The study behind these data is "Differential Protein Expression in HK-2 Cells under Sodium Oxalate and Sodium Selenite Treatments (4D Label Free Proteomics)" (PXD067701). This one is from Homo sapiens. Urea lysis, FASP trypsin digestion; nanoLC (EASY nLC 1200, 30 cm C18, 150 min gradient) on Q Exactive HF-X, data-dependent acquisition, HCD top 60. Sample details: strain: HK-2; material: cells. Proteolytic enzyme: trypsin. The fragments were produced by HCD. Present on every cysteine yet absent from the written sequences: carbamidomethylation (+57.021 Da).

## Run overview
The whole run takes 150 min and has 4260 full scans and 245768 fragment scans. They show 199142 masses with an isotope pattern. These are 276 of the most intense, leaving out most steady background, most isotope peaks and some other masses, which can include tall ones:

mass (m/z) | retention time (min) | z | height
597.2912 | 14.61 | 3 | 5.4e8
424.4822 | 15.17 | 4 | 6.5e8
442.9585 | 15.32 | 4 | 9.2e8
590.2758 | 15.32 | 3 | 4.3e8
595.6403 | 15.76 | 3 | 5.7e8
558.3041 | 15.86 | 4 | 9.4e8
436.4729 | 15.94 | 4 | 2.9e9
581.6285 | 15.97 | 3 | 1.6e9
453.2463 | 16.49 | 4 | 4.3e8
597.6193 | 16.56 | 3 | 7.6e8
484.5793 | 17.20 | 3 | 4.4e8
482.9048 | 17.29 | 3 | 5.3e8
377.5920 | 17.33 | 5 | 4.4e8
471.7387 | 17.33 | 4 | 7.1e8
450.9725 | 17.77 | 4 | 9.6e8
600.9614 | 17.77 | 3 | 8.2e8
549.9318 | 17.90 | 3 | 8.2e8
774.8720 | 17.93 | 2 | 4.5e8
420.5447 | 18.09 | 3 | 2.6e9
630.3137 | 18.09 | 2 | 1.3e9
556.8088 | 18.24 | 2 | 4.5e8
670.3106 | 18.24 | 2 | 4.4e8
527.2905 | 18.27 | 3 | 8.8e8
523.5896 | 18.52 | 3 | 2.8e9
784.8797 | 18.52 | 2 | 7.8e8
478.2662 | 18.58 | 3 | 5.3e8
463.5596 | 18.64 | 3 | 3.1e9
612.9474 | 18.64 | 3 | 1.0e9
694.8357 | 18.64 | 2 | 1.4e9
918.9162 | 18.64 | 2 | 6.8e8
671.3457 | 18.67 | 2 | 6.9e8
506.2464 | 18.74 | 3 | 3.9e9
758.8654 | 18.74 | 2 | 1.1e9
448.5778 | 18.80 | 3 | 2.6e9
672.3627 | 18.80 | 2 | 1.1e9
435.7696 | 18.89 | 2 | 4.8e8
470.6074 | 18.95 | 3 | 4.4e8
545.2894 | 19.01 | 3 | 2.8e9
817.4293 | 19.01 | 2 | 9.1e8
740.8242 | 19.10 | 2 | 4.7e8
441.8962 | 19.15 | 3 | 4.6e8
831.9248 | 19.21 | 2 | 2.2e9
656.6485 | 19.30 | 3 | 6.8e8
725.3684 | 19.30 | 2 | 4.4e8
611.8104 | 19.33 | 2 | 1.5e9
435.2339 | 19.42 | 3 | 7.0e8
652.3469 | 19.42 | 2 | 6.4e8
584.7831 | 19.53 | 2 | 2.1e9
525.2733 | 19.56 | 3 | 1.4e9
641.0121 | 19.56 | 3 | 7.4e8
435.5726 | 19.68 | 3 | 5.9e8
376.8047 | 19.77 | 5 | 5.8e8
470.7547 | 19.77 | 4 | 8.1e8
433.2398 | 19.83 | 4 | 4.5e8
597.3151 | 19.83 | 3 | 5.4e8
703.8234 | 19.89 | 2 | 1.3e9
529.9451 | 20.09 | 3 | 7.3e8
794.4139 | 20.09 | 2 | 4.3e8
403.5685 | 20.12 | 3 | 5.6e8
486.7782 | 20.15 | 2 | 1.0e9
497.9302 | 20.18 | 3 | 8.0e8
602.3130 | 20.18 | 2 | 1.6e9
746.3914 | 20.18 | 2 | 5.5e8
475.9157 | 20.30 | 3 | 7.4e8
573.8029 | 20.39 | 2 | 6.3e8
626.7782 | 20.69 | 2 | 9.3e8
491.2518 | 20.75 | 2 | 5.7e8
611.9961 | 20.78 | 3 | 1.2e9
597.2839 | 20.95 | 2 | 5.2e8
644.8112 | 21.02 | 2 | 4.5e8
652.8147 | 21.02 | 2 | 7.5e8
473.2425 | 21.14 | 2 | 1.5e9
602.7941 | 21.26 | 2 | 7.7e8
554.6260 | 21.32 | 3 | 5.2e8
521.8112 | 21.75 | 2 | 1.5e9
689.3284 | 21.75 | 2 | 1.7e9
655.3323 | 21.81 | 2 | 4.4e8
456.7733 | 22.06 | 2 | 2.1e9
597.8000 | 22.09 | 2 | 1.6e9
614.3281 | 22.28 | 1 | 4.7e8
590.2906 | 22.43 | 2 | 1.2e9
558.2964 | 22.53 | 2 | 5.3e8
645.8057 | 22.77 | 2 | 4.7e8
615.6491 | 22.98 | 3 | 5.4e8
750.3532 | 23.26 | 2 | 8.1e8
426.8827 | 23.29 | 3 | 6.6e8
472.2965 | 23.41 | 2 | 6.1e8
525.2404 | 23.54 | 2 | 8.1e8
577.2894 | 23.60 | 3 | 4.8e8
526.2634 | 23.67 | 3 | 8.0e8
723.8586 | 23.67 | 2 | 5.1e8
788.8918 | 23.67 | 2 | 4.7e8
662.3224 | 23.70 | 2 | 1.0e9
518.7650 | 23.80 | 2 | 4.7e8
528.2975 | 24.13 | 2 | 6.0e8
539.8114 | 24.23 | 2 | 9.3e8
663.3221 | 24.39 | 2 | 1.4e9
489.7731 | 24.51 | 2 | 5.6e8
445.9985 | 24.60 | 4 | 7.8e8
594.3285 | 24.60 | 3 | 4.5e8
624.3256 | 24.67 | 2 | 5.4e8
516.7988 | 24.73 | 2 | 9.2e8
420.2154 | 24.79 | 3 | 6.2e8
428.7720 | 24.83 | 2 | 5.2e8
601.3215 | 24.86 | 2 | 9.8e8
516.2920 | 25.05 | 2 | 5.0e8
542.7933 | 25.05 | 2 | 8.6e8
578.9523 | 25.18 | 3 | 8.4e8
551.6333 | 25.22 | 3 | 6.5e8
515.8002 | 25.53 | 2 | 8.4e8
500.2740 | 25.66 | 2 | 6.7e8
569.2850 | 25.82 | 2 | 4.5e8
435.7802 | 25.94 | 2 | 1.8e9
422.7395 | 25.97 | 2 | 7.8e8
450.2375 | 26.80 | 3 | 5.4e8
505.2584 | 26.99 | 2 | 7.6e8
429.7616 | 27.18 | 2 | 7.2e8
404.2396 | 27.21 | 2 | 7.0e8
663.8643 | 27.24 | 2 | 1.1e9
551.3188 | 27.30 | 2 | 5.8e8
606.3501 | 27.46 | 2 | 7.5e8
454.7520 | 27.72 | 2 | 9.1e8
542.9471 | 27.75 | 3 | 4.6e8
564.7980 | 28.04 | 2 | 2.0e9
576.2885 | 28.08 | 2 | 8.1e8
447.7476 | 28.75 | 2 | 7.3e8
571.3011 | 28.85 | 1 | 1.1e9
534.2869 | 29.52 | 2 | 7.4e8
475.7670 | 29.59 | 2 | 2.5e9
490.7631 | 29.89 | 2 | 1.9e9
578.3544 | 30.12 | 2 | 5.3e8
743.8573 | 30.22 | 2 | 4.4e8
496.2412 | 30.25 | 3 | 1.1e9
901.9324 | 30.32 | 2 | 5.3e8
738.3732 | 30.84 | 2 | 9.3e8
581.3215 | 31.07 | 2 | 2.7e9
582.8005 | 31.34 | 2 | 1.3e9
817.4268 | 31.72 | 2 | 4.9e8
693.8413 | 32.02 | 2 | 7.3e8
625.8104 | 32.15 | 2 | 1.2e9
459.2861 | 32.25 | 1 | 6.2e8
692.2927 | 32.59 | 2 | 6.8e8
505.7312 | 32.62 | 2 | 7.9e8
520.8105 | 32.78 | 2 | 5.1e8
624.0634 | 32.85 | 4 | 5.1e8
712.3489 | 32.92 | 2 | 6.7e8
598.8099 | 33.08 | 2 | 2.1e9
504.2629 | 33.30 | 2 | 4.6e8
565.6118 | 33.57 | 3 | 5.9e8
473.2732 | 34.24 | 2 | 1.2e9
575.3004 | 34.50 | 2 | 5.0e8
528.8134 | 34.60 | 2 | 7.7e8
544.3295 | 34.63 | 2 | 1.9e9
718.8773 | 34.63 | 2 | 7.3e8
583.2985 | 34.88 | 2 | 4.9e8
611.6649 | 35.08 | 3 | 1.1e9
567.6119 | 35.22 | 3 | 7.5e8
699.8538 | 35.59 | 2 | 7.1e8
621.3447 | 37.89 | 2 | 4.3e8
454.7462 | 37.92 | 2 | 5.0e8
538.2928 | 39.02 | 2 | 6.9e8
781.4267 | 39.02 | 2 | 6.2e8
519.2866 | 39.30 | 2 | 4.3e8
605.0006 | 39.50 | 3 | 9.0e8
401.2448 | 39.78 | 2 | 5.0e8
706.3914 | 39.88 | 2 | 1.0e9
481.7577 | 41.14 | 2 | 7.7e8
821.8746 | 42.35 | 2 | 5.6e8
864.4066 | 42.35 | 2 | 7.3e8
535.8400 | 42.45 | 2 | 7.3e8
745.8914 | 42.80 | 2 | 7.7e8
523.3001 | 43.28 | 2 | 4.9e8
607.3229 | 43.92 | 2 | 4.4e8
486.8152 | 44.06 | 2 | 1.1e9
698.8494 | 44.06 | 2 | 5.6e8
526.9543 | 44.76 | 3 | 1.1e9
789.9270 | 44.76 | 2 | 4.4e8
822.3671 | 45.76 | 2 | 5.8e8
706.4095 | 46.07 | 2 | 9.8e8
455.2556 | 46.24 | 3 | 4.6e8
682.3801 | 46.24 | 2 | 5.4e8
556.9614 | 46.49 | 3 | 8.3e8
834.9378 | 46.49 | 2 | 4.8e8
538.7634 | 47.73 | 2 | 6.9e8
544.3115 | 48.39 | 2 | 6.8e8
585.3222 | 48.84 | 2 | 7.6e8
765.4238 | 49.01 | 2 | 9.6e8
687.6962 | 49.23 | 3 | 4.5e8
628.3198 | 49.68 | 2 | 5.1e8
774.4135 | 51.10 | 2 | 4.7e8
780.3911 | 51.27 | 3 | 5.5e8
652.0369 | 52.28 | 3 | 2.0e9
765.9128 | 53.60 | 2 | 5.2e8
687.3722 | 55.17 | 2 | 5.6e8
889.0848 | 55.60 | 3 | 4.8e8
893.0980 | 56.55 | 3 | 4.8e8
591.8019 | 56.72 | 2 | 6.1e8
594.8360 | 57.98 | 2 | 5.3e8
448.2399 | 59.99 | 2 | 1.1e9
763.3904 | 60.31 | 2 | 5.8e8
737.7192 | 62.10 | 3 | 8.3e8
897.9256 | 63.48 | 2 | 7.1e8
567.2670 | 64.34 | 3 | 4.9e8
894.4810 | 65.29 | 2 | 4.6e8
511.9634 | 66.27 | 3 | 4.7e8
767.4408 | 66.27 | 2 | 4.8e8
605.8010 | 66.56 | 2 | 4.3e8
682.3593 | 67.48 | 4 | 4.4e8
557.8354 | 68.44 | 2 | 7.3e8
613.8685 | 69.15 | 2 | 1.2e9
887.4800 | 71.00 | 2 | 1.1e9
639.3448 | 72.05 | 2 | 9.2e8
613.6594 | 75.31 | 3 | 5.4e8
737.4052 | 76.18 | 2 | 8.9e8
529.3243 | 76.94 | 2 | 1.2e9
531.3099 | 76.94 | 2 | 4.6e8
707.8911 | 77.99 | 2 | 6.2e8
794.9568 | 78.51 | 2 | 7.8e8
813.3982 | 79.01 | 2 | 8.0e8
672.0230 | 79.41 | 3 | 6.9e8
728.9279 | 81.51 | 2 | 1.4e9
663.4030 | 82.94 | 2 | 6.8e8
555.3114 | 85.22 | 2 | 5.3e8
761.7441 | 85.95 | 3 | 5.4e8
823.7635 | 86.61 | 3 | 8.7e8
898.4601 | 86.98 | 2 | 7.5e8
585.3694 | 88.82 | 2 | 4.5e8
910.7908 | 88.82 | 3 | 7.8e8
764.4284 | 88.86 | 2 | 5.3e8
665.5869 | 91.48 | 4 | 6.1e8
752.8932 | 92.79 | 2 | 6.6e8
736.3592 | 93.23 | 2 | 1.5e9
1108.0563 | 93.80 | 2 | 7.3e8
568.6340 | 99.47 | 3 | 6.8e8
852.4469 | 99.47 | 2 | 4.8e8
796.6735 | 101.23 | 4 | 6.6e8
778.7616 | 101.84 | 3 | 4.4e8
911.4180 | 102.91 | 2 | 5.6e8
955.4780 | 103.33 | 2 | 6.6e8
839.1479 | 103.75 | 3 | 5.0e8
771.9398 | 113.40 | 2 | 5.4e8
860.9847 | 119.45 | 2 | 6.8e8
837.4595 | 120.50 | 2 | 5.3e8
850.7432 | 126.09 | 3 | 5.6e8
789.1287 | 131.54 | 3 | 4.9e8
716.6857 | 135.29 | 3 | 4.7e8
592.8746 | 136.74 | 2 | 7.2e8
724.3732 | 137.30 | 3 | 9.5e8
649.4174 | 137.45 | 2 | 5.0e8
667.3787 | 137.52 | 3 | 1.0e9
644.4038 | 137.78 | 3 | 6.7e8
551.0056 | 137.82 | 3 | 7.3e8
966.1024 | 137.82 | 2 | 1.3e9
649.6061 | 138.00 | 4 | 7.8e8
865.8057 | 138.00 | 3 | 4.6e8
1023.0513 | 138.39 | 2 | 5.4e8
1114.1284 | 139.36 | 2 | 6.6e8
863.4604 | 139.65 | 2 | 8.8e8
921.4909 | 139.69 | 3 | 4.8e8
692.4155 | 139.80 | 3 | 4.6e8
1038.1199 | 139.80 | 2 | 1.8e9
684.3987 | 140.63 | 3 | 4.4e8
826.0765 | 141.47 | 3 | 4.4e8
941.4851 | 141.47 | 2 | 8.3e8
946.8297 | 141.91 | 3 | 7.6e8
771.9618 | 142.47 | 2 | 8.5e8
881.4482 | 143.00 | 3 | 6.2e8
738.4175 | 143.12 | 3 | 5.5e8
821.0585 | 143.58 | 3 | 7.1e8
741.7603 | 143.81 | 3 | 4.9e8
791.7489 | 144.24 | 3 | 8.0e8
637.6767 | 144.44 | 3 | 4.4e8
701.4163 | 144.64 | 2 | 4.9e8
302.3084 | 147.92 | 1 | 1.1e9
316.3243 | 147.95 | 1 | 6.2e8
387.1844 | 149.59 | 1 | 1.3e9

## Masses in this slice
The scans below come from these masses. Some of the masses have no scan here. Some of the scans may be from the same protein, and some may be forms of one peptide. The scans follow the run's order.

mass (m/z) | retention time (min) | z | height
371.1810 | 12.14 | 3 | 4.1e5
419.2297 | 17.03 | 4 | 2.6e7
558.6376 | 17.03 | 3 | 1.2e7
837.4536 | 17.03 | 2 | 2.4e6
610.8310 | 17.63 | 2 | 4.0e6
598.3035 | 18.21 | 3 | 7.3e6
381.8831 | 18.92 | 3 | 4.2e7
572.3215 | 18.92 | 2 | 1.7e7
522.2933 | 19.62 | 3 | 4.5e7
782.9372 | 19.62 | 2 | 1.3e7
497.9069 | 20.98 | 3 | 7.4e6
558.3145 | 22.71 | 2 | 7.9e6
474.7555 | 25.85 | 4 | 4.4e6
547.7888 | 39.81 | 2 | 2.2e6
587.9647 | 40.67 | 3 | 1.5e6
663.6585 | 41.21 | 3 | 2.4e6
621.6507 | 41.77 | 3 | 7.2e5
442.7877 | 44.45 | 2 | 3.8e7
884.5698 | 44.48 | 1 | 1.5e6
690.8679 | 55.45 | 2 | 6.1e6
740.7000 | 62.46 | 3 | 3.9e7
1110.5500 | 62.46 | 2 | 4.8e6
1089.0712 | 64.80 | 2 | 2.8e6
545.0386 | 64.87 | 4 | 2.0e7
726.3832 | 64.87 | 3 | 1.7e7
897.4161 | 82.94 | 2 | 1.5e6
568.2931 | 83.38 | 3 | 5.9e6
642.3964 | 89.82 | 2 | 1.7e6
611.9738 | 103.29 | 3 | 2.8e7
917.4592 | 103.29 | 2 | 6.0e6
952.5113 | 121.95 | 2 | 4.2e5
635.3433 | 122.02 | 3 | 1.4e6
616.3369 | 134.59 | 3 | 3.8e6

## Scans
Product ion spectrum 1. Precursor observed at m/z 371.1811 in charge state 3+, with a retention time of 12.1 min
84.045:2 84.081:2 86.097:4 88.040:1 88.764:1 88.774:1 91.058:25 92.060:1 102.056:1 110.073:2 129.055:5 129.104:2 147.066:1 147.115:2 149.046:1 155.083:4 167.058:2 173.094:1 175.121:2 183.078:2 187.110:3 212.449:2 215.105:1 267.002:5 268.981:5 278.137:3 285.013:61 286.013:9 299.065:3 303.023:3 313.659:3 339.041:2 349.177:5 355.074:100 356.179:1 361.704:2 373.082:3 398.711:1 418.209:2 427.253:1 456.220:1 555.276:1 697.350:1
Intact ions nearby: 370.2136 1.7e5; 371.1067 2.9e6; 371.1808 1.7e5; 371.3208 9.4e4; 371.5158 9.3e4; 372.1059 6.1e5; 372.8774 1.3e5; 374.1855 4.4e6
Rank 1: EADVAAHQDR (fairly high)
Peak assignments: {"immonium E-H2O": 84.045, "immonium D": 88.040, "a(1)": 102.056, "immonium H": 110.073, "a(2)": 173.094, "y(1)": 175.121, "b(2)-H2O": 183.078, "y(4)^2": 278.137, "y(5)^2": 313.659, "y(6)^2": 349.177, "y(7)^2": 398.711, "y(3)": 418.209, "y(8)^2": 456.220, "y(4)": 555.276, "y(6)": 697.350}

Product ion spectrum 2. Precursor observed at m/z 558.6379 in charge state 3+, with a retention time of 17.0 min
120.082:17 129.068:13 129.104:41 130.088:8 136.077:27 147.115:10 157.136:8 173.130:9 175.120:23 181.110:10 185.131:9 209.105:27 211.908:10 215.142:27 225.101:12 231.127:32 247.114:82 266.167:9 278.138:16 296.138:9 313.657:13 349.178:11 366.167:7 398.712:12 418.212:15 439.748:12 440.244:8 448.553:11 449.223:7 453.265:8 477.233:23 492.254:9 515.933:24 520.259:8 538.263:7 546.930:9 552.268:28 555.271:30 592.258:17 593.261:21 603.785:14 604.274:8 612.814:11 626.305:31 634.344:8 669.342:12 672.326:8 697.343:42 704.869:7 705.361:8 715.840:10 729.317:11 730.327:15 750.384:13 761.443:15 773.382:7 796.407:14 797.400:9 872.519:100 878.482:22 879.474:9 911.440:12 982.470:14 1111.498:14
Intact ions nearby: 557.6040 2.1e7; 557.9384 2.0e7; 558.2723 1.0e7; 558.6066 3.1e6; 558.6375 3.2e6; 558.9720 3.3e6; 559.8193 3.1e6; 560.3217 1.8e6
Against scan 1, this peptide measures about 562.37 Da heavier. Shared peaks include scan 1's y(1), y(3), y(4), y(4)^2, y(5)^2, y(6), y(6)^2 and y(7)^2.
Rank 1: KHALLEADVAAHQDR (high)
Peak assignments: {"y(1)": 175.120, "b(2)": 266.167, "y(4)^2": 278.138, "y(5)^2": 313.657, "y(6)^2": 349.178, "y(7)^2": 398.712, "y(3)": 418.212, "b(8)^2": 439.748, "y(14)^3": 515.933, "y(4)": 555.271, "y(11)-H2O^2": 603.785, "y(11)^2": 612.814, "y(5)": 626.305, "y(12)^2": 669.342, "y(6)": 697.343, "y(13)^2": 704.869, "b(14)^2": 750.384, "y(14)^2": 773.382, "y(7)": 796.407, "b(8)": 878.482, "y(8)": 911.440, "y(9)": 982.470, "y(10)": 1111.498}

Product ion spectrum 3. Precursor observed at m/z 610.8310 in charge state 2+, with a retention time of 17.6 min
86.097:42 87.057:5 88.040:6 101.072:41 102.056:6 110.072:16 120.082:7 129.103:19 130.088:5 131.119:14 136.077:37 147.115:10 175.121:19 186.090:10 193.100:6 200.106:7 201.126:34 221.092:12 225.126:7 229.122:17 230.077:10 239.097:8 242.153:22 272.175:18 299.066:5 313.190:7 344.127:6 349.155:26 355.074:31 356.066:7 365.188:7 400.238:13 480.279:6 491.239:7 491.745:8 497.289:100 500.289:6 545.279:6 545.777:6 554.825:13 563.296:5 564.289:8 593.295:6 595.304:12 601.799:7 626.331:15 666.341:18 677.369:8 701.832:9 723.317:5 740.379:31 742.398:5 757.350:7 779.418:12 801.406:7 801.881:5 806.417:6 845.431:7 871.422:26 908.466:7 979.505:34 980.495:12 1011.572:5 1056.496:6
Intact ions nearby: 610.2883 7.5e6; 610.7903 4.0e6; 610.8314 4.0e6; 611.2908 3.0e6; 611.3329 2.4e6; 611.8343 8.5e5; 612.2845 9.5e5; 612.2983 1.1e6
Rank 1: LQAEIAGHEPR (high)
Peak assignments: {"immonium L/I": 86.097, "immonium Q": 101.072, "immonium E": 102.056, "immonium H": 110.072, "y(1)": 175.121, "b(2)-NH3": 225.126, "b(2)": 242.153, "y(2)": 272.175, "b(3)": 313.190, "y(10)-H2O^2": 545.279, "y(10)-NH3^2": 545.777, "y(5)": 595.304, "y(6)": 666.341, "y(7)": 779.418, "y(8)": 908.466, "y(9)": 979.505}

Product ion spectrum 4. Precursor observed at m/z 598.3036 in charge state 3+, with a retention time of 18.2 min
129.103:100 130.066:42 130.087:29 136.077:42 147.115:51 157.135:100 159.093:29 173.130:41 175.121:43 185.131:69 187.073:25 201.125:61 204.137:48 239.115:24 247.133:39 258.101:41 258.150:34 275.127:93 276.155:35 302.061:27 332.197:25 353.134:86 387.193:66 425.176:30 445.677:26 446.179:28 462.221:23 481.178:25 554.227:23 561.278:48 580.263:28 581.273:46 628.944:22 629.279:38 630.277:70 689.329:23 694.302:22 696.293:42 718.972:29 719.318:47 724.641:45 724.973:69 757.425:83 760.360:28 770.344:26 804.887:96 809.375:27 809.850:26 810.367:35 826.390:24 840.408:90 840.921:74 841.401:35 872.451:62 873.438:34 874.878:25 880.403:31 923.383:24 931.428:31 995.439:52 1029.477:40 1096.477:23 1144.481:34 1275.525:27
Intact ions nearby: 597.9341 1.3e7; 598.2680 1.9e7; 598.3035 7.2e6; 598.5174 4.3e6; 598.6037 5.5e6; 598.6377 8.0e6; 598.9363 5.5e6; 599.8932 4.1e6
Rank 1: IASDENYKDPTNLQGK (high)
Peak assignments: {"y(1)-H2O": 129.103, "y(1)-NH3": 130.087, "immonium Y": 136.077, "y(1)": 147.115, "a(2)": 157.135, "b(2)": 185.131, "y(2)": 204.137, "y(3)": 332.197, "b(4)": 387.193, "b(6)": 630.277, "y(7)": 757.425, "y(14)^2": 804.887, "y(15)^2": 840.408, "y(8)": 872.451}

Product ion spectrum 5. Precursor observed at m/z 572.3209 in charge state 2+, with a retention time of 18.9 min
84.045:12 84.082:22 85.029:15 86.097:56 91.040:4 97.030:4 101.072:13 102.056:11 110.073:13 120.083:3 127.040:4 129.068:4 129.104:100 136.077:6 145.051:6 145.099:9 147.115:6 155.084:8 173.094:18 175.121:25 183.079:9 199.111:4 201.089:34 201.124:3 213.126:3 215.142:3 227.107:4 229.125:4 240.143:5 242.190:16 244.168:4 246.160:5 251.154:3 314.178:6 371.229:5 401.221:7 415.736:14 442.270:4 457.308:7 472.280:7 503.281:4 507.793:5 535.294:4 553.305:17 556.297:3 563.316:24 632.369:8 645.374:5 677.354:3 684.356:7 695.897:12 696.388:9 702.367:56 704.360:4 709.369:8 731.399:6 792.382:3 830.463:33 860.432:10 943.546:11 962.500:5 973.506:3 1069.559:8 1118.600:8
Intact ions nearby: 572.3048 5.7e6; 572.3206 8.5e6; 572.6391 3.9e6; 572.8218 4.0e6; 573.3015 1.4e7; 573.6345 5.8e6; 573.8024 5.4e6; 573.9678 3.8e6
Rank 1: EALKEPMVAR (high)
Peak assignments: {"immonium E-H2O": 84.045, "immonium K-NH3": 84.082, "immonium L/I": 86.097, "a(1)": 102.056, "a(2)": 173.094, "y(1)": 175.121, "b(2)-H2O": 183.079, "b(2)": 201.089, "internal LK": 242.190, "y(2)": 246.160, "b(3)": 314.178, "y(7)^2": 415.736, "b(4)": 442.270, "y(8)^2": 472.280, "y(9)^2": 507.793, "b(5)-H2O": 553.305, "y(5)-NH3": 556.297, "precursor-H2O^2": 563.316, "y(6)-H2O": 684.356, "y(6)": 702.367, "y(7)": 830.463, "y(8)": 943.546}

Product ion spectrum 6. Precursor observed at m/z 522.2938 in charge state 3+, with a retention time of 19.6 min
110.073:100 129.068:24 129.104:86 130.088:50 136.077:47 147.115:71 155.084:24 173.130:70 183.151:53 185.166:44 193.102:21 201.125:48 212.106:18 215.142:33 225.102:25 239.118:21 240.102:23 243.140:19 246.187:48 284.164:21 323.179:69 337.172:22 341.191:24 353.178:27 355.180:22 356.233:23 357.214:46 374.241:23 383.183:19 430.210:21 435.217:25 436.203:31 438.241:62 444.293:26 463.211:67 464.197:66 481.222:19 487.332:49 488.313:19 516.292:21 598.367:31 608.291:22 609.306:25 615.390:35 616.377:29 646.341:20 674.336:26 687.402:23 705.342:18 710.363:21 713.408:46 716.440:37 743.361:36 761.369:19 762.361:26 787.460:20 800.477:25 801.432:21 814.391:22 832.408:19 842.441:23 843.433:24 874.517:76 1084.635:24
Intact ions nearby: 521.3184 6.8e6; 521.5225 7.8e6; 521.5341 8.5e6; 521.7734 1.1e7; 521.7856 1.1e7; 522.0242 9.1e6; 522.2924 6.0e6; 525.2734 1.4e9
Rank 1: QQSHPLSATQIQVK (high)
Peak assignments: {"immonium H": 110.073, "y(1)-H2O": 129.104, "y(1)-NH3": 130.088, "y(1)": 147.115, "b(2)-H2O": 239.118, "b(2)-NH3": 240.102, "y(2)": 246.187, "y(3)-H2O": 356.233, "y(3)-NH3": 357.214, "y(3)": 374.241, "b(4)-H2O": 463.211, "b(4)-NH3": 464.197, "b(4)": 481.222, "y(4)": 487.332, "precursor-H2O^3": 516.292, "y(5)-NH3": 598.367, "y(5)": 615.390, "b(6)-NH3": 674.336, "y(6)": 716.440, "b(7)-NH3": 761.369, "b(8)-NH3": 832.408, "y(8)": 874.517, "y(10)": 1084.635}

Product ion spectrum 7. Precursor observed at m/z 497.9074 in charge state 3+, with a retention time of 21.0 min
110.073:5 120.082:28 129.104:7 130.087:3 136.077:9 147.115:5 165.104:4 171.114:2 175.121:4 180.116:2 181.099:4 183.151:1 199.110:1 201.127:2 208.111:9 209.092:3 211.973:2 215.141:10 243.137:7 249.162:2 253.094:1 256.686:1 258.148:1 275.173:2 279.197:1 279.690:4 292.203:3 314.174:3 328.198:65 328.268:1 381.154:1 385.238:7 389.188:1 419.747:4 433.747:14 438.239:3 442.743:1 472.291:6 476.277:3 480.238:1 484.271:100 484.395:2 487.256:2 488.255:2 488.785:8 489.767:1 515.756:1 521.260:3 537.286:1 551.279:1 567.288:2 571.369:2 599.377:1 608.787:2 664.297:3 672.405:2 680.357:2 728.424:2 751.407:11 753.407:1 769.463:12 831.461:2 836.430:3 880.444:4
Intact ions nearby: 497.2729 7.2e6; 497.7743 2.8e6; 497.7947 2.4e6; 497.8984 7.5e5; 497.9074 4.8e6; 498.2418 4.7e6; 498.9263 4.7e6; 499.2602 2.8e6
Rank 1: FQDAGHFDAENIK (medium)
Peak assignments: {"immonium H": 110.073, "immonium F": 120.082, "y(1)-H2O": 129.104, "y(1)-NH3": 130.087, "y(1)": 147.115, "y(4)-H2O^2": 243.137, "y(8)^2": 487.256, "y(9)^2": 515.756, "y(10)^2": 551.279, "y(11)^2": 608.787, "b(12)-H2O^2": 664.297, "y(7)": 836.430}

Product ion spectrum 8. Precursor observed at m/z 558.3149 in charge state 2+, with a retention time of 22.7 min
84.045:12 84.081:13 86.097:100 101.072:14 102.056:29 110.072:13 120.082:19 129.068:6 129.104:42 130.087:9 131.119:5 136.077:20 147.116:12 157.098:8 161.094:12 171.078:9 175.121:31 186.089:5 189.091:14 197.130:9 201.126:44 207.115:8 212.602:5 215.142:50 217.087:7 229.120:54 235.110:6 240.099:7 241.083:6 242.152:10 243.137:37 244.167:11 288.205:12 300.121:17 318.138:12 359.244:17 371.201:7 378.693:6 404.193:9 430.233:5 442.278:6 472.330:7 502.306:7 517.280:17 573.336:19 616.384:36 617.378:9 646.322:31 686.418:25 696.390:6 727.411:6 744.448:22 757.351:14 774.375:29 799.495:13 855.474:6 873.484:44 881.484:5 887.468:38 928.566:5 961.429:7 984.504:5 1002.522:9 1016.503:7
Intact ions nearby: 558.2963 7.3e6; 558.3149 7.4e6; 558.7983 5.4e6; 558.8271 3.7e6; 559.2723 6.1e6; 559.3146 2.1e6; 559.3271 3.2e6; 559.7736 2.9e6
Rank 1: LEEQGSIALR (high)
Peak assignments: {"immonium E-H2O": 84.045, "immonium L/I": 86.097, "immonium Q": 101.072, "immonium E": 102.056, "y(1)": 175.121, "a(2)": 215.142, "b(2)": 243.137, "y(2)": 288.205, "y(3)": 359.244, "y(4)": 472.330, "y(6)": 616.384, "y(7)": 744.448, "y(8)-H2O": 855.474, "y(8)": 873.484}

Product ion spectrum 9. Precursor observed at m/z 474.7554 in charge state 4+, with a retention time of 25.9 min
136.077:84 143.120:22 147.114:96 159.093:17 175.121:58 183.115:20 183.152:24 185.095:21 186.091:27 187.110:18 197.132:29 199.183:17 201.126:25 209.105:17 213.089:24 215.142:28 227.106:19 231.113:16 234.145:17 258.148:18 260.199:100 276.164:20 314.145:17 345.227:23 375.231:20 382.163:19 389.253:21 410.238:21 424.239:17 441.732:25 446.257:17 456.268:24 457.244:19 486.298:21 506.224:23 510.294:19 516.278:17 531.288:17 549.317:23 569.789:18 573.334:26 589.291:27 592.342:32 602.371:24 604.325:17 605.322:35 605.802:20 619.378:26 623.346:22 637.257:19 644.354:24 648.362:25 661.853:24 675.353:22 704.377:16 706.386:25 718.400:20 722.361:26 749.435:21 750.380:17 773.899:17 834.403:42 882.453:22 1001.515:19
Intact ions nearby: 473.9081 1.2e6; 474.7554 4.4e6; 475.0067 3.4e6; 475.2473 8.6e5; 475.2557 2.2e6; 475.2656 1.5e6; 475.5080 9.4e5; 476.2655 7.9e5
Rank 1: FGQQLLAHGHYASPEIK (high)
Peak assignments: {"immonium Y": 136.077, "y(1)": 147.114, "y(2)": 260.199, "y(4)": 486.298, "y(10)^2": 569.789, "y(5)": 573.334, "y(12)^2": 661.853, "y(13)^2": 718.400, "y(9)": 1001.515}

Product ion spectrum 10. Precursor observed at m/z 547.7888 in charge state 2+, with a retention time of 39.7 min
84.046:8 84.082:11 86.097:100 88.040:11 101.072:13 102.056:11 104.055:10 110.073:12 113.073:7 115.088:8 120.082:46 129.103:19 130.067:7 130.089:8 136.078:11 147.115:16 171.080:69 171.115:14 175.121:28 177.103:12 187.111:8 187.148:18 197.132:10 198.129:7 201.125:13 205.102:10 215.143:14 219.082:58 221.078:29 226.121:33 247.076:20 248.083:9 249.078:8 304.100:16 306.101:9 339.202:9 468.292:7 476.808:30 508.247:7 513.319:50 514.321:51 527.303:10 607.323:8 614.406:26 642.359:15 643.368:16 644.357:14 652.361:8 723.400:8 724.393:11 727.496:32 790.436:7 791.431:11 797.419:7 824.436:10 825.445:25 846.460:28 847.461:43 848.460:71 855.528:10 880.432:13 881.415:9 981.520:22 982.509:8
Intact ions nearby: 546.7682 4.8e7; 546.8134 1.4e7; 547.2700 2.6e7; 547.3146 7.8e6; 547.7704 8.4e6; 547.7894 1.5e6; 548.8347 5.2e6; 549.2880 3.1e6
Rank 1: LTSWVTEMK (medium)
Peak assignments: {"immonium E-H2O": 84.046, "immonium K-NH3": 84.082, "immonium L/I": 86.097, "immonium E": 102.056, "immonium M": 104.055, "y(1)-H2O": 129.103, "y(1)-NH3": 130.089, "y(1)": 147.115, "a(2)": 187.148, "b(2)-H2O": 197.132, "b(2)": 215.143, "y(4)": 508.247, "y(5)": 607.323, "y(7)": 880.432}

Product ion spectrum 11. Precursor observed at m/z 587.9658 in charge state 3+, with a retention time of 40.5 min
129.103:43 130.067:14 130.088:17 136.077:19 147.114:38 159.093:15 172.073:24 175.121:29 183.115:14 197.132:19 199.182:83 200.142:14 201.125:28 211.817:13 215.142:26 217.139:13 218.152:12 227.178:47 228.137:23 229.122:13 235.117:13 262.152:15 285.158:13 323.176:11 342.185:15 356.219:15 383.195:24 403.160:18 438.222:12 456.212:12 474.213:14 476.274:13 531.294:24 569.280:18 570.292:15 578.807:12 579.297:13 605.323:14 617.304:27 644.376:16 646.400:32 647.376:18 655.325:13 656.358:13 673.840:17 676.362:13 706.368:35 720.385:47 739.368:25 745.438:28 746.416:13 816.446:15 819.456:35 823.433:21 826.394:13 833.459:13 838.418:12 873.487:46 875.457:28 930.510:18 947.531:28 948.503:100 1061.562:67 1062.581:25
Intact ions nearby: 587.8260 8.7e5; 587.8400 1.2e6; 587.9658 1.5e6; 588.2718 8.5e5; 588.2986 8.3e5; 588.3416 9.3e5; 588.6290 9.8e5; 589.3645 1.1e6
Rank 1: GNLMISEGHFASETIR (fairly high)
Peak assignments: {"b(2)": 172.073, "y(1)": 175.121, "b(3)": 285.158, "y(5)": 605.323, "y(11)^2": 617.304, "y(12)^2": 673.840, "y(6)": 676.362, "y(13)^2": 739.368, "y(7)": 823.433}

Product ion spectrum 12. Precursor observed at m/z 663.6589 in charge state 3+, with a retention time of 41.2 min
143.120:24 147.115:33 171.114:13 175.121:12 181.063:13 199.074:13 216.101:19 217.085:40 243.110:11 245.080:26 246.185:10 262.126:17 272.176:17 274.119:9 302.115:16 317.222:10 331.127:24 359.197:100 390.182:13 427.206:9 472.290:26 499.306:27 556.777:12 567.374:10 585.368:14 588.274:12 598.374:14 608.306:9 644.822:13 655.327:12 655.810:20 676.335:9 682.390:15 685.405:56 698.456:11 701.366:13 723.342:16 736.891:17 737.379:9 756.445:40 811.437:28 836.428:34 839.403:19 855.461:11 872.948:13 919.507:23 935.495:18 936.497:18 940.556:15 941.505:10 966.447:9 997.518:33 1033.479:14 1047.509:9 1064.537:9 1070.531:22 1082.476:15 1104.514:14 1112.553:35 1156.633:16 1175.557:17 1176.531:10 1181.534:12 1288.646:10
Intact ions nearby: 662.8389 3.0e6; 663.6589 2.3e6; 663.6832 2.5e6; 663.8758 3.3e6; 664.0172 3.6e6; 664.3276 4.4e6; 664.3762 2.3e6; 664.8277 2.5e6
Rank 1: DESGQALLAAGHYASDEVR (high)
Peak assignments: {"y(1)": 175.121, "a(2)": 217.085, "b(2)": 245.080, "y(11)^2": 588.274, "y(12)^2": 644.822, "y(6)": 676.335, "y(13)^2": 701.366, "y(14)^2": 736.891, "y(7)": 839.403, "y(17)^2": 872.948, "y(9)": 1033.479, "y(10)": 1104.514, "y(11)": 1175.557, "y(12)": 1288.646}

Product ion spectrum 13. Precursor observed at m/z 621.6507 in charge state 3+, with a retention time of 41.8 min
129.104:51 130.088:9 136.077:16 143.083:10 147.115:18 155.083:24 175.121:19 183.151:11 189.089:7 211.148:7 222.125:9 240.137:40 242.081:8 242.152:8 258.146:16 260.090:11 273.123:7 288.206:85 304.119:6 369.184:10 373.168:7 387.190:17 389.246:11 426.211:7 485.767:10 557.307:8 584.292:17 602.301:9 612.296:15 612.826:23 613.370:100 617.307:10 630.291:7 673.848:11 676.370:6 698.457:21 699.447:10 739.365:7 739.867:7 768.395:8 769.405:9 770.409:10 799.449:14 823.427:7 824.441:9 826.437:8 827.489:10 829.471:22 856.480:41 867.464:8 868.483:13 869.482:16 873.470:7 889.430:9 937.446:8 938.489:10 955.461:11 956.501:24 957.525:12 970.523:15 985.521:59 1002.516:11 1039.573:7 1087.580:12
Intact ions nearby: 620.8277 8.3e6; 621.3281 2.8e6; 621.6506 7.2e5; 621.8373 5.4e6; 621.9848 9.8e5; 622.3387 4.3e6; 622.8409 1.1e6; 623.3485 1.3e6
Relative to scan 11, this peptide measures about 101.05 Da heavier. Recurring here: that scan's y(1), y(6), y(7), y(11)^2, y(12)^2 and y(13)^2. Moved by the same mass: scan 11's b(2) to 273.123 (b(3) here).
Rank 1: TGNLMISEGHFASETIR (high)
Peak assignments: {"y(1)": 175.121, "b(3)": 273.123, "y(2)": 288.206, "b(4)-NH3": 369.184, "y(11)^2": 617.307, "y(12)^2": 673.848, "y(6)": 676.370, "y(13)^2": 739.365, "y(13)^2 isotope": 739.867, "y(7)": 823.427}

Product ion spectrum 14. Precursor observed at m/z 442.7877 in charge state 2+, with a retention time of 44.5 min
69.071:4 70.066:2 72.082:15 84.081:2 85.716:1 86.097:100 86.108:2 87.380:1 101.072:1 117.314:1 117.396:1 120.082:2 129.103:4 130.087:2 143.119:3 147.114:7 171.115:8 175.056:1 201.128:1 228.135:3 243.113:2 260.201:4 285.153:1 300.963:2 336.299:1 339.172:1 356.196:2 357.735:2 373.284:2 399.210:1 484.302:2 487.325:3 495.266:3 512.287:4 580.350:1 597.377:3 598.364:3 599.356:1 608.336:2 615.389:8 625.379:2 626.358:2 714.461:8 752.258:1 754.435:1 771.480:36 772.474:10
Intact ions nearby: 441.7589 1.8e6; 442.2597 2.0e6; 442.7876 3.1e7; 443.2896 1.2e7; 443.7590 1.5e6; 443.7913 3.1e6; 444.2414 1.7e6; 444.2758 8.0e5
Rank 1: IGVQNLLK (high)
Peak assignments: {"immonium V": 72.082, "immonium K-NH3": 84.081, "immonium L/I": 86.097, "immonium Q": 101.072, "y(1)-H2O": 129.103, "y(1)-NH3": 130.087, "a(2)": 143.119, "y(1)": 147.114, "b(2)": 171.115, "internal VQ": 228.135, "internal QN": 243.113, "y(2)": 260.201, "internal QNL": 356.196, "y(6)^2": 357.735, "y(3)": 373.284, "y(4)": 487.325, "b(5)-NH3": 495.266, "b(5)": 512.287, "a(6)": 597.377, "y(5)-NH3": 598.364, "b(6)-NH3": 608.336, "y(5)": 615.389, "b(6)": 625.379, "y(6)": 714.461, "y(7)": 771.480}

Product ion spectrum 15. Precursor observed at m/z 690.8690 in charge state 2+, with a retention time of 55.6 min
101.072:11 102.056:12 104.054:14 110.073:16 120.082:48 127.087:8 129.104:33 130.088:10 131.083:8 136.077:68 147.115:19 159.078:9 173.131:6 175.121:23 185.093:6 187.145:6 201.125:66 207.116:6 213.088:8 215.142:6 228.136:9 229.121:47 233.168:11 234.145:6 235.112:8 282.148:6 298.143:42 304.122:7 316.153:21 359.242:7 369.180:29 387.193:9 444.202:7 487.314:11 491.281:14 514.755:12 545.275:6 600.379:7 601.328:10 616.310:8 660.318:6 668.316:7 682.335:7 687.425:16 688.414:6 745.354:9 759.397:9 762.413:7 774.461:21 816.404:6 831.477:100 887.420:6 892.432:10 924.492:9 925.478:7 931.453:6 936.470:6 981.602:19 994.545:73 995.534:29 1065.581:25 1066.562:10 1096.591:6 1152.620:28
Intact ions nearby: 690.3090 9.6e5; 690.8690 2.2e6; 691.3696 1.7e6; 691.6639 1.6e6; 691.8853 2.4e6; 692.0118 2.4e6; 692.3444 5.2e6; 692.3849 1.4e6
Rank 1: DLSAYGSSIQALR (high)
Peak assignments: {"immonium Q": 101.072, "internal SA-CO": 131.083, "immonium Y": 136.077, "internal SA": 159.078, "y(1)": 175.121, "a(2)": 201.125, "internal AY-CO": 207.116, "b(2)": 229.121, "internal AY": 235.112, "b(3)-H2O": 298.143, "b(3)": 316.153, "y(3)": 359.242, "b(4)-H2O": 369.180, "b(4)": 387.193, "y(6)": 687.425, "y(7)": 774.461, "y(8)": 831.477, "y(9)": 994.545, "y(10)": 1065.581, "y(11)": 1152.620}

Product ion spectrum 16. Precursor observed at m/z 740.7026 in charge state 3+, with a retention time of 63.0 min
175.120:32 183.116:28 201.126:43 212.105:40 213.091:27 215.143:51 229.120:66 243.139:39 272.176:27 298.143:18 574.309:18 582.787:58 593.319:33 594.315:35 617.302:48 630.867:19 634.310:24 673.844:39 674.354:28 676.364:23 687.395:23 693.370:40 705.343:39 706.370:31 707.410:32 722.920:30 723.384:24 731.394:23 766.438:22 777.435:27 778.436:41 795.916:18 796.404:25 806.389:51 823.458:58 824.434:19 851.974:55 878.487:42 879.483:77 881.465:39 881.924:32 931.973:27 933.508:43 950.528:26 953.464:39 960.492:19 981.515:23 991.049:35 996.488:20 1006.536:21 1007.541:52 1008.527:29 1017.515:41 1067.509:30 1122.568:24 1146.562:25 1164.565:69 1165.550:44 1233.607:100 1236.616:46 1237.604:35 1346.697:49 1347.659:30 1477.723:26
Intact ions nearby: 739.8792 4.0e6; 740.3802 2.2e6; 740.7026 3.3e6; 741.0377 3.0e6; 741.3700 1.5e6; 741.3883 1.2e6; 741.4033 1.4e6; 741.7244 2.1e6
Compared with scan 13, this peptide measures about 357.16 Da heavier. Shared peaks include that scan's y(1), y(6), y(11)^2 and y(12)^2.
Rank 1: LDETGNLMISEGHFASETIR (high)
Peak assignments: {"y(1)": 175.120, "a(2)": 201.126, "b(2)": 229.120, "y(11)^2": 617.302, "y(12)^2": 673.844, "y(6)": 676.364, "y(14)^2": 795.916, "y(17)^2": 931.973, "y(8)": 960.492, "y(18)^2": 996.488, "y(9)": 1017.515, "y(10)": 1146.562, "y(11)": 1233.607, "y(13)": 1477.723}

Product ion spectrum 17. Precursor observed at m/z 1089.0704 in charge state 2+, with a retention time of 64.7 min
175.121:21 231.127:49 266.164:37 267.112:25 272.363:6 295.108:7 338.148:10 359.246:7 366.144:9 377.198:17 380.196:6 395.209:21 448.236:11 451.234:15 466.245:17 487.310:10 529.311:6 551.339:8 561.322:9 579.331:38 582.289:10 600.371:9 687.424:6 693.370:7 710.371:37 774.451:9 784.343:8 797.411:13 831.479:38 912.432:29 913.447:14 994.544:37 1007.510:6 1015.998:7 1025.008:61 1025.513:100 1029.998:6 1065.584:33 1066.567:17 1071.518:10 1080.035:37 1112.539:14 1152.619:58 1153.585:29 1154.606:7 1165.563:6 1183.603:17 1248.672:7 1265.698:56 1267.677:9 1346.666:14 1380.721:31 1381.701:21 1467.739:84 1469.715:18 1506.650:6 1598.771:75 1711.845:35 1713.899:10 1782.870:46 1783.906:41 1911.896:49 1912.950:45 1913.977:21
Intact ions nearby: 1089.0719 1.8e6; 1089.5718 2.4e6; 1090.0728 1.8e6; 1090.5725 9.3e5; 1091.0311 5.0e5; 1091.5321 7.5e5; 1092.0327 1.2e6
Compared with scan 15, the neutral mass is about 796.40 Da heavier. Recurring here: that scan's y(1), y(3), y(6), y(7), y(8), y(9), y(10) and y(11). Moved by the same mass: scan 15's b(2) to 1025.513 (b(9) here), b(3) to 1112.539 (b(10) here), b(4) to 1183.603 (b(11) here).
Rank 1: KHEALMSDLSAYGSSIQALR (high)
Peak assignments: {"y(1)": 175.121, "b(2)": 266.164, "internal HE": 267.112, "internal HEA": 338.148, "y(3)": 359.246, "b(3)-H2O": 377.198, "b(3)": 395.209, "b(4)-H2O": 448.236, "internal HEAL": 451.234, "b(4)": 466.245, "y(4)": 487.310, "a(5)": 551.339, "b(5)-H2O": 561.322, "b(5)": 579.331, "y(6)": 687.424, "b(6)": 710.371, "y(7)": 774.451, "b(7)": 797.411, "y(8)": 831.479, "b(8)": 912.432, "y(9)": 994.544, "b(9)-H2O": 1007.510, "y(19)-H2O^2": 1015.998, "y(19)^2": 1025.008, "b(9)": 1025.513, "y(10)": 1065.584, "precursor-H2O^2": 1080.035, "b(10)": 1112.539, "y(11)": 1152.619, "b(11)-H2O": 1165.563, "b(11)": 1183.603, "y(12)-NH3": 1248.672, "y(12)": 1265.698, "b(12)": 1346.666, "y(13)": 1380.721, "y(14)": 1467.739, "y(15)": 1598.771, "y(16)": 1711.845}

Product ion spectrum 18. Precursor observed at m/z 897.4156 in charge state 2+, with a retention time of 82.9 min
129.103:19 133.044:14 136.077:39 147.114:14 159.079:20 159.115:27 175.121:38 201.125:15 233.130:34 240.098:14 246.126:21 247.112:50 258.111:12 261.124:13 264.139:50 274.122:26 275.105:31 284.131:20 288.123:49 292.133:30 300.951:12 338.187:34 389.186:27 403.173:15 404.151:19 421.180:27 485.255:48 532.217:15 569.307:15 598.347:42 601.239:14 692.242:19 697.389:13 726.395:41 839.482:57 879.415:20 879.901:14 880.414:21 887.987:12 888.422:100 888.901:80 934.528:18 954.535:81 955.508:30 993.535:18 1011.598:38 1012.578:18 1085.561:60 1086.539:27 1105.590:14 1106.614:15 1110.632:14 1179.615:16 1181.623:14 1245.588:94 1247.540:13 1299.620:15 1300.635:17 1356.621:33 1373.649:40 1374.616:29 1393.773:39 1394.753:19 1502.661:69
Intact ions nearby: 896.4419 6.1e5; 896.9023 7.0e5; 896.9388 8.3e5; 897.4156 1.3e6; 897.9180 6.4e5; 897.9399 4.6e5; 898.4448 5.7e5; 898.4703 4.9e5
Rank 1: QYEQCMDLQLFYR (high)
Peak assignments: {"immonium C(cam)": 133.044, "immonium Y": 136.077, "y(1)": 175.121, "internal EQ-H2O": 240.098, "internal EQ": 258.111, "a(2)": 264.139, "b(2)-H2O": 274.122, "b(2)-NH3": 275.105, "b(2)": 292.133, "y(2)": 338.187, "b(3)-H2O": 403.173, "b(3)-NH3": 404.151, "b(3)": 421.180, "y(3)": 485.255, "b(4)-NH3": 532.217, "y(4)": 598.347, "b(5)-NH3": 692.242, "y(5)": 726.395, "y(6)": 839.482, "precursor-H2O^2": 888.422, "precursor-NH3^2": 888.901, "y(8)": 1085.561, "y(9)": 1245.588, "y(10)-NH3": 1356.621, "y(10)": 1373.649, "y(11)": 1502.661}

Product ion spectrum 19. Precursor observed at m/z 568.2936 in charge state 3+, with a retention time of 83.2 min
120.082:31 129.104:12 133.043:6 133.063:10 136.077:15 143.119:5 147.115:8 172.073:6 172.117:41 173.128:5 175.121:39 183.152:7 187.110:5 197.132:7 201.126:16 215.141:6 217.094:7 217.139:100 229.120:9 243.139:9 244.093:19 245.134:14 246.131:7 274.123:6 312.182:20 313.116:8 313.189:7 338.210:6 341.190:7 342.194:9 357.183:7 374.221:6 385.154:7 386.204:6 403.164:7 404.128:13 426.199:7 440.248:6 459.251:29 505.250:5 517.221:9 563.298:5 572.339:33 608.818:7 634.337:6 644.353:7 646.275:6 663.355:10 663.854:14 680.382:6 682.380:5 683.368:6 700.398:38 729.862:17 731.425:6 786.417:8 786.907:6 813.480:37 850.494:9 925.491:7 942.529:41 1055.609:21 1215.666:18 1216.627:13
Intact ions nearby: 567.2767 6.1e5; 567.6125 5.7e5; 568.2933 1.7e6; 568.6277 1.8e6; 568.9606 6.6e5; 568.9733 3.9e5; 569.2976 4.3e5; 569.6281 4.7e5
Rank 1: MLDQCLELQLFHR (high)
Peak assignments: {"immonium F": 120.082, "immonium C(cam)": 133.043, "y(1)": 175.121, "internal LD-CO": 201.126, "internal LE-CO": 215.141, "a(2)": 217.139, "internal LD": 229.120, "internal LE": 243.139, "b(2)": 245.134, "internal CL-CO": 246.131, "internal CL": 274.123, "y(2)": 312.182, "y(5)-NH3^2": 342.194, "internal LDQ": 357.183, "internal DQC": 404.128, "y(3)": 459.251, "y(4)": 572.339, "y(10)-H2O^2": 663.355, "y(10)-H2O^2 isotope": 663.854, "y(5)-NH3": 683.368, "y(5)": 700.398, "y(11)^2": 729.862, "y(12)^2": 786.417, "y(6)": 813.480, "y(7)-NH3": 925.491, "y(7)": 942.529, "y(8)": 1055.609}

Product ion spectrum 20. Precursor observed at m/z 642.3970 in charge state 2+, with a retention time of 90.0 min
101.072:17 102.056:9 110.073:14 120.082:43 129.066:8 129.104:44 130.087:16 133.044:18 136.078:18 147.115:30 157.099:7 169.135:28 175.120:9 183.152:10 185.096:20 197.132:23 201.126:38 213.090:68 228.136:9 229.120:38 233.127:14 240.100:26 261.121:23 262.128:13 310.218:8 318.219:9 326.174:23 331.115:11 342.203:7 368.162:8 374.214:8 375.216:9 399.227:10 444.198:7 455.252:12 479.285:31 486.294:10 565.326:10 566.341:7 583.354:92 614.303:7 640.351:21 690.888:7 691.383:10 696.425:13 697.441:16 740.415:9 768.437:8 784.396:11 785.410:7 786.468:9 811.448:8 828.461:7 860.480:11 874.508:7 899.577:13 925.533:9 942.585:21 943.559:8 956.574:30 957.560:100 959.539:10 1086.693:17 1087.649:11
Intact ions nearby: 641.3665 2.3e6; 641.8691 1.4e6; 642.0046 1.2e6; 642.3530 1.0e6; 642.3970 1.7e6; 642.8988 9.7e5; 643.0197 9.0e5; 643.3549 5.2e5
Rank 1: DLIGVQNLLK(+43.01)K (fairly high)
Peak assignments: {"immonium Q": 101.072, "y(1)-H2O": 129.104, "y(1)-NH3": 130.087, "y(1)": 147.115, "a(2)": 201.126, "b(2)": 229.120, "y(2)": 318.219, "b(3)": 342.203, "b(4)": 399.227, "b(7)": 740.415, "y(6)": 786.468, "y(8)-NH3": 925.533, "y(8)": 942.585}

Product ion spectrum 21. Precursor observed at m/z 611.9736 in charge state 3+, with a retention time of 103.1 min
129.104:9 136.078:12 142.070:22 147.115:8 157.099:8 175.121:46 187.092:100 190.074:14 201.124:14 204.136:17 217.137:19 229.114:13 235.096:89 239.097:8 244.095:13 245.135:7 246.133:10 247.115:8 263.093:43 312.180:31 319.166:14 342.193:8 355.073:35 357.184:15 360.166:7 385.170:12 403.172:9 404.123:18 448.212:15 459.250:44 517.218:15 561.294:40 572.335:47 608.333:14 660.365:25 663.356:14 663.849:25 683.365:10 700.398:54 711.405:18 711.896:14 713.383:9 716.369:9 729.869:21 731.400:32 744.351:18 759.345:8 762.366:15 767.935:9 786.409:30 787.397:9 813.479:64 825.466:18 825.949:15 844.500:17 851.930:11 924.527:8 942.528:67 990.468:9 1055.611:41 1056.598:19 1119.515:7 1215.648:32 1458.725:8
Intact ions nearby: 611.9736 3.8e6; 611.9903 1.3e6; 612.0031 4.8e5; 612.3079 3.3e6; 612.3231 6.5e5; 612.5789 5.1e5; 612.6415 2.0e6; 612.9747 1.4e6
Against scan 19, the neutral mass is about 131.04 Da heavier. Shared peaks include that scan's y(3), y(4), y(5), y(6), y(7), y(8), y(11)^2 and y(12)^2.
Rank 1: MMLDQCLELQLFHR (high)
Peak assignments: {"y(1)": 175.121, "internal ML-CO": 217.137, "a(2)": 235.096, "internal DQ": 244.095, "internal ML": 245.135, "b(2)": 263.093, "y(2)": 312.180, "y(5)-NH3^2": 342.193, "y(3)": 459.250, "y(4)": 572.335, "y(9)^2": 608.333, "y(10)-H2O^2": 663.356, "y(10)-NH3^2": 663.849, "y(5)-NH3": 683.365, "y(5)": 700.398, "y(11)^2": 729.869, "y(12)^2": 786.409, "y(6)": 813.479, "y(13)^2": 851.930, "y(7)": 942.528, "y(8)": 1055.611, "y(9)": 1215.648, "y(11)": 1458.725}

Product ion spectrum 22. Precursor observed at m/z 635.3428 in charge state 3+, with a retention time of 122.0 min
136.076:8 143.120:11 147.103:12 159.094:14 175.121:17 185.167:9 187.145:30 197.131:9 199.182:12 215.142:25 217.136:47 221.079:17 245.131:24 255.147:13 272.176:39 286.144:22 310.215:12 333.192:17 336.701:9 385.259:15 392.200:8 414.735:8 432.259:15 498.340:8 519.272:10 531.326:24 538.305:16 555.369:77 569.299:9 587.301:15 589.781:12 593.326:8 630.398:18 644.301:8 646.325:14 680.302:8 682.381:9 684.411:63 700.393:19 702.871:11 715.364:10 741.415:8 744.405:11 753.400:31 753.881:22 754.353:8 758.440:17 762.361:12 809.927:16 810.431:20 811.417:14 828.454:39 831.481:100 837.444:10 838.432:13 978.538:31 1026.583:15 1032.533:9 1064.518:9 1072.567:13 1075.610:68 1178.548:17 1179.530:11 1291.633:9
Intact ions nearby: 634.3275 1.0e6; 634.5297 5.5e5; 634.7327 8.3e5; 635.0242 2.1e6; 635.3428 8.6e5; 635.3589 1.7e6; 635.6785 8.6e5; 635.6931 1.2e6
Rank 1: GDILTLLNSTNKDWWK (fairly high)
Peak assignments: {"immonium W": 159.094, "b(3)": 286.144, "y(2)": 333.192, "y(3)": 519.272, "y(9)^2": 589.781, "y(10)^2": 646.325, "y(11)^2": 702.871, "y(12)^2": 753.400, "y(13)^2": 809.927, "y(13)^2 isotope": 810.431, "y(8)": 1064.518, "y(9)": 1178.548, "y(10)": 1291.633}
Apparently also in the isolation window: LKDETLQPFFEGLLPR (3+), giving y(1) 175.121, y(3) 385.259, y(4) 498.340, b(5) 587.301, y(8) 978.538, b(9) 1072.567

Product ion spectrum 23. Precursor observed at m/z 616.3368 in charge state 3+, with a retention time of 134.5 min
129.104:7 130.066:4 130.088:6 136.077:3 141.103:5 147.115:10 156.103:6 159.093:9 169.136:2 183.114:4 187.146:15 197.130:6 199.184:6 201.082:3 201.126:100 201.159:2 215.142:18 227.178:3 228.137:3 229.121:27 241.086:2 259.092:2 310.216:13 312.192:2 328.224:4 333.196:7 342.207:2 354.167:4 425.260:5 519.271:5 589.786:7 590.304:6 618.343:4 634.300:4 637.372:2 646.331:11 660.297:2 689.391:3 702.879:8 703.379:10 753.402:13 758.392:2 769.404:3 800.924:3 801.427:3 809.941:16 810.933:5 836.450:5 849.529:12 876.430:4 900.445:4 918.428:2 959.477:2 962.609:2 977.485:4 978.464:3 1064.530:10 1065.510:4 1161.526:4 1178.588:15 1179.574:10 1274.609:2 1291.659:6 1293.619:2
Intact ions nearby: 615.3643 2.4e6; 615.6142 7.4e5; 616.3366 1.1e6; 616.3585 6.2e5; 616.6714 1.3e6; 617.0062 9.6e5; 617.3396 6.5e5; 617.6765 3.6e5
Compared with scan 22, the neutral mass is about 57.02 Da lighter. Recurring here: that scan's y(3), y(8), y(9)^2, y(10), y(10)^2, y(11)^2, y(12)^2 and y(13)^2. Shifted by that mass: that scan's b(3) to 229.121 (b(2) here).
Rank 1: DILTLLNSTNKDWWK (high)
Peak assignments: {"y(1)-H2O": 129.104, "y(1)-NH3": 130.088, "y(1)": 147.115, "immonium W": 159.093, "internal LT-CO": 187.146, "internal LT-H2O": 197.130, "internal IL-CO": 199.184, "a(2)": 201.126, "internal LT": 215.142, "internal IL": 227.178, "internal LN": 228.137, "b(2)": 229.121, "internal ILT-H2O": 310.216, "internal ILT": 328.224, "y(2)": 333.196, "b(3)": 342.207, "y(3)": 519.271, "y(9)^2": 589.786, "y(4)": 634.300, "y(10)^2": 646.331, "y(11)^2": 702.879, "y(11)^2 isotope": 703.379, "y(12)^2": 753.402, "y(13)-H2O^2": 800.924, "y(13)-NH3^2": 801.427, "y(13)^2": 809.941, "y(6)": 876.430, "y(7)-H2O": 959.477, "y(7)": 977.485, "y(8)": 1064.530, "y(9)-NH3": 1161.526, "y(9)": 1178.588, "y(10)-NH3": 1274.609, "y(10)": 1291.659}

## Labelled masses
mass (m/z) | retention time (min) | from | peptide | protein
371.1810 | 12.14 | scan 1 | EADVAAHQDR | SPTAN1
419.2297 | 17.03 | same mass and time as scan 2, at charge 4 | KHALLEADVAAHQDR | SPTAN1
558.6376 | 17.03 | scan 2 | KHALLEADVAAHQDR | SPTAN1
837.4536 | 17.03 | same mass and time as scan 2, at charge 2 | KHALLEADVAAHQDR | SPTAN1
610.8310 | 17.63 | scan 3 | LQAEIAGHEPR | SPTAN1
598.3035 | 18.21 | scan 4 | IASDENYKDPTNLQGK | SPTAN1
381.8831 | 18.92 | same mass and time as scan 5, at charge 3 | EALKEPMVAR | SPTAN1
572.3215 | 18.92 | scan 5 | EALKEPMVAR | SPTAN1
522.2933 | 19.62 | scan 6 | QQSHPLSATQIQVK | SPTAN1
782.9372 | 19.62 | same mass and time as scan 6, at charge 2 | QQSHPLSATQIQVK | SPTAN1
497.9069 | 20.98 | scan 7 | FQDAGHFDAENIK (uncertain) | SPTAN1, if the peptide is right
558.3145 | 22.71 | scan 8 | LEEQGSIALR | SPTAN1
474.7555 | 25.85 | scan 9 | FGQQLLAHGHYASPEIK | SPTAN1
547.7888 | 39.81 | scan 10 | LTSWVTEMK (uncertain) | SPTAN1, if the peptide is right
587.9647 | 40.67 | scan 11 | GNLMISEGHFASETIR | SPTAN1
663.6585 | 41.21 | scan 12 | DESGQALLAAGHYASDEVR | SPTAN1
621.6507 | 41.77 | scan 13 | TGNLMISEGHFASETIR | SPTAN1
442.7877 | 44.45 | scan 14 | IGVQNLLK | SPTAN1
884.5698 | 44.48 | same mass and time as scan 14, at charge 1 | IGVQNLLK | SPTAN1
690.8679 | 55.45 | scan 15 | DLSAYGSSIQALR | SPTAN1
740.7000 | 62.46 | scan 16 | LDETGNLMISEGHFASETIR | SPTAN1
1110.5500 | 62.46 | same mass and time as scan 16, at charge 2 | LDETGNLMISEGHFASETIR | SPTAN1
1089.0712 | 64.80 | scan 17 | KHEALMSDLSAYGSSIQALR | SPTAN1
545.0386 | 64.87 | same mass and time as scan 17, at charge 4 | KHEALMSDLSAYGSSIQALR | SPTAN1
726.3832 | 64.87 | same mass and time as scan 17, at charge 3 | KHEALMSDLSAYGSSIQALR | SPTAN1
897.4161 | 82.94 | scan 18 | QYEQCMDLQLFYR | SPTAN1
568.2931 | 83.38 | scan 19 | MLDQCLELQLFHR | SPTAN1
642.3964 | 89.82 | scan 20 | DLIGVQNLLK(+43.01)K | SPTAN1
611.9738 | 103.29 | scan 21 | MMLDQCLELQLFHR | SPTAN1
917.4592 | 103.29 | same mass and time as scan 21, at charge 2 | MMLDQCLELQLFHR | SPTAN1
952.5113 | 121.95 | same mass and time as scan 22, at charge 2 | GDILTLLNSTNKDWWK | SPTAN1
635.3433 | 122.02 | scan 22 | GDILTLLNSTNKDWWK | SPTAN1
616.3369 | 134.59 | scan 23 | DILTLLNSTNKDWWK | SPTAN1

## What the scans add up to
- Scans 1, 2, 3, 4, 5, 6, 8, 9, 11, 12, 13, 14, 15, 16, 17, 18, 19, 20, 21, 22 and 23: 21 peptides of Spectrin alpha chain, non-erythrocytic 1 (SPTAN1, Q13813). These scans cover residues 66-81, 102-121, 322-335, 421-439, 462-474, 719-733, 767-776, 815-825, 829-839, 931-950, 991-1006, 1036-1045, 1401-1417 and 1439-1452 of its 2472 residues. Scans 7 and 10 may belong here too.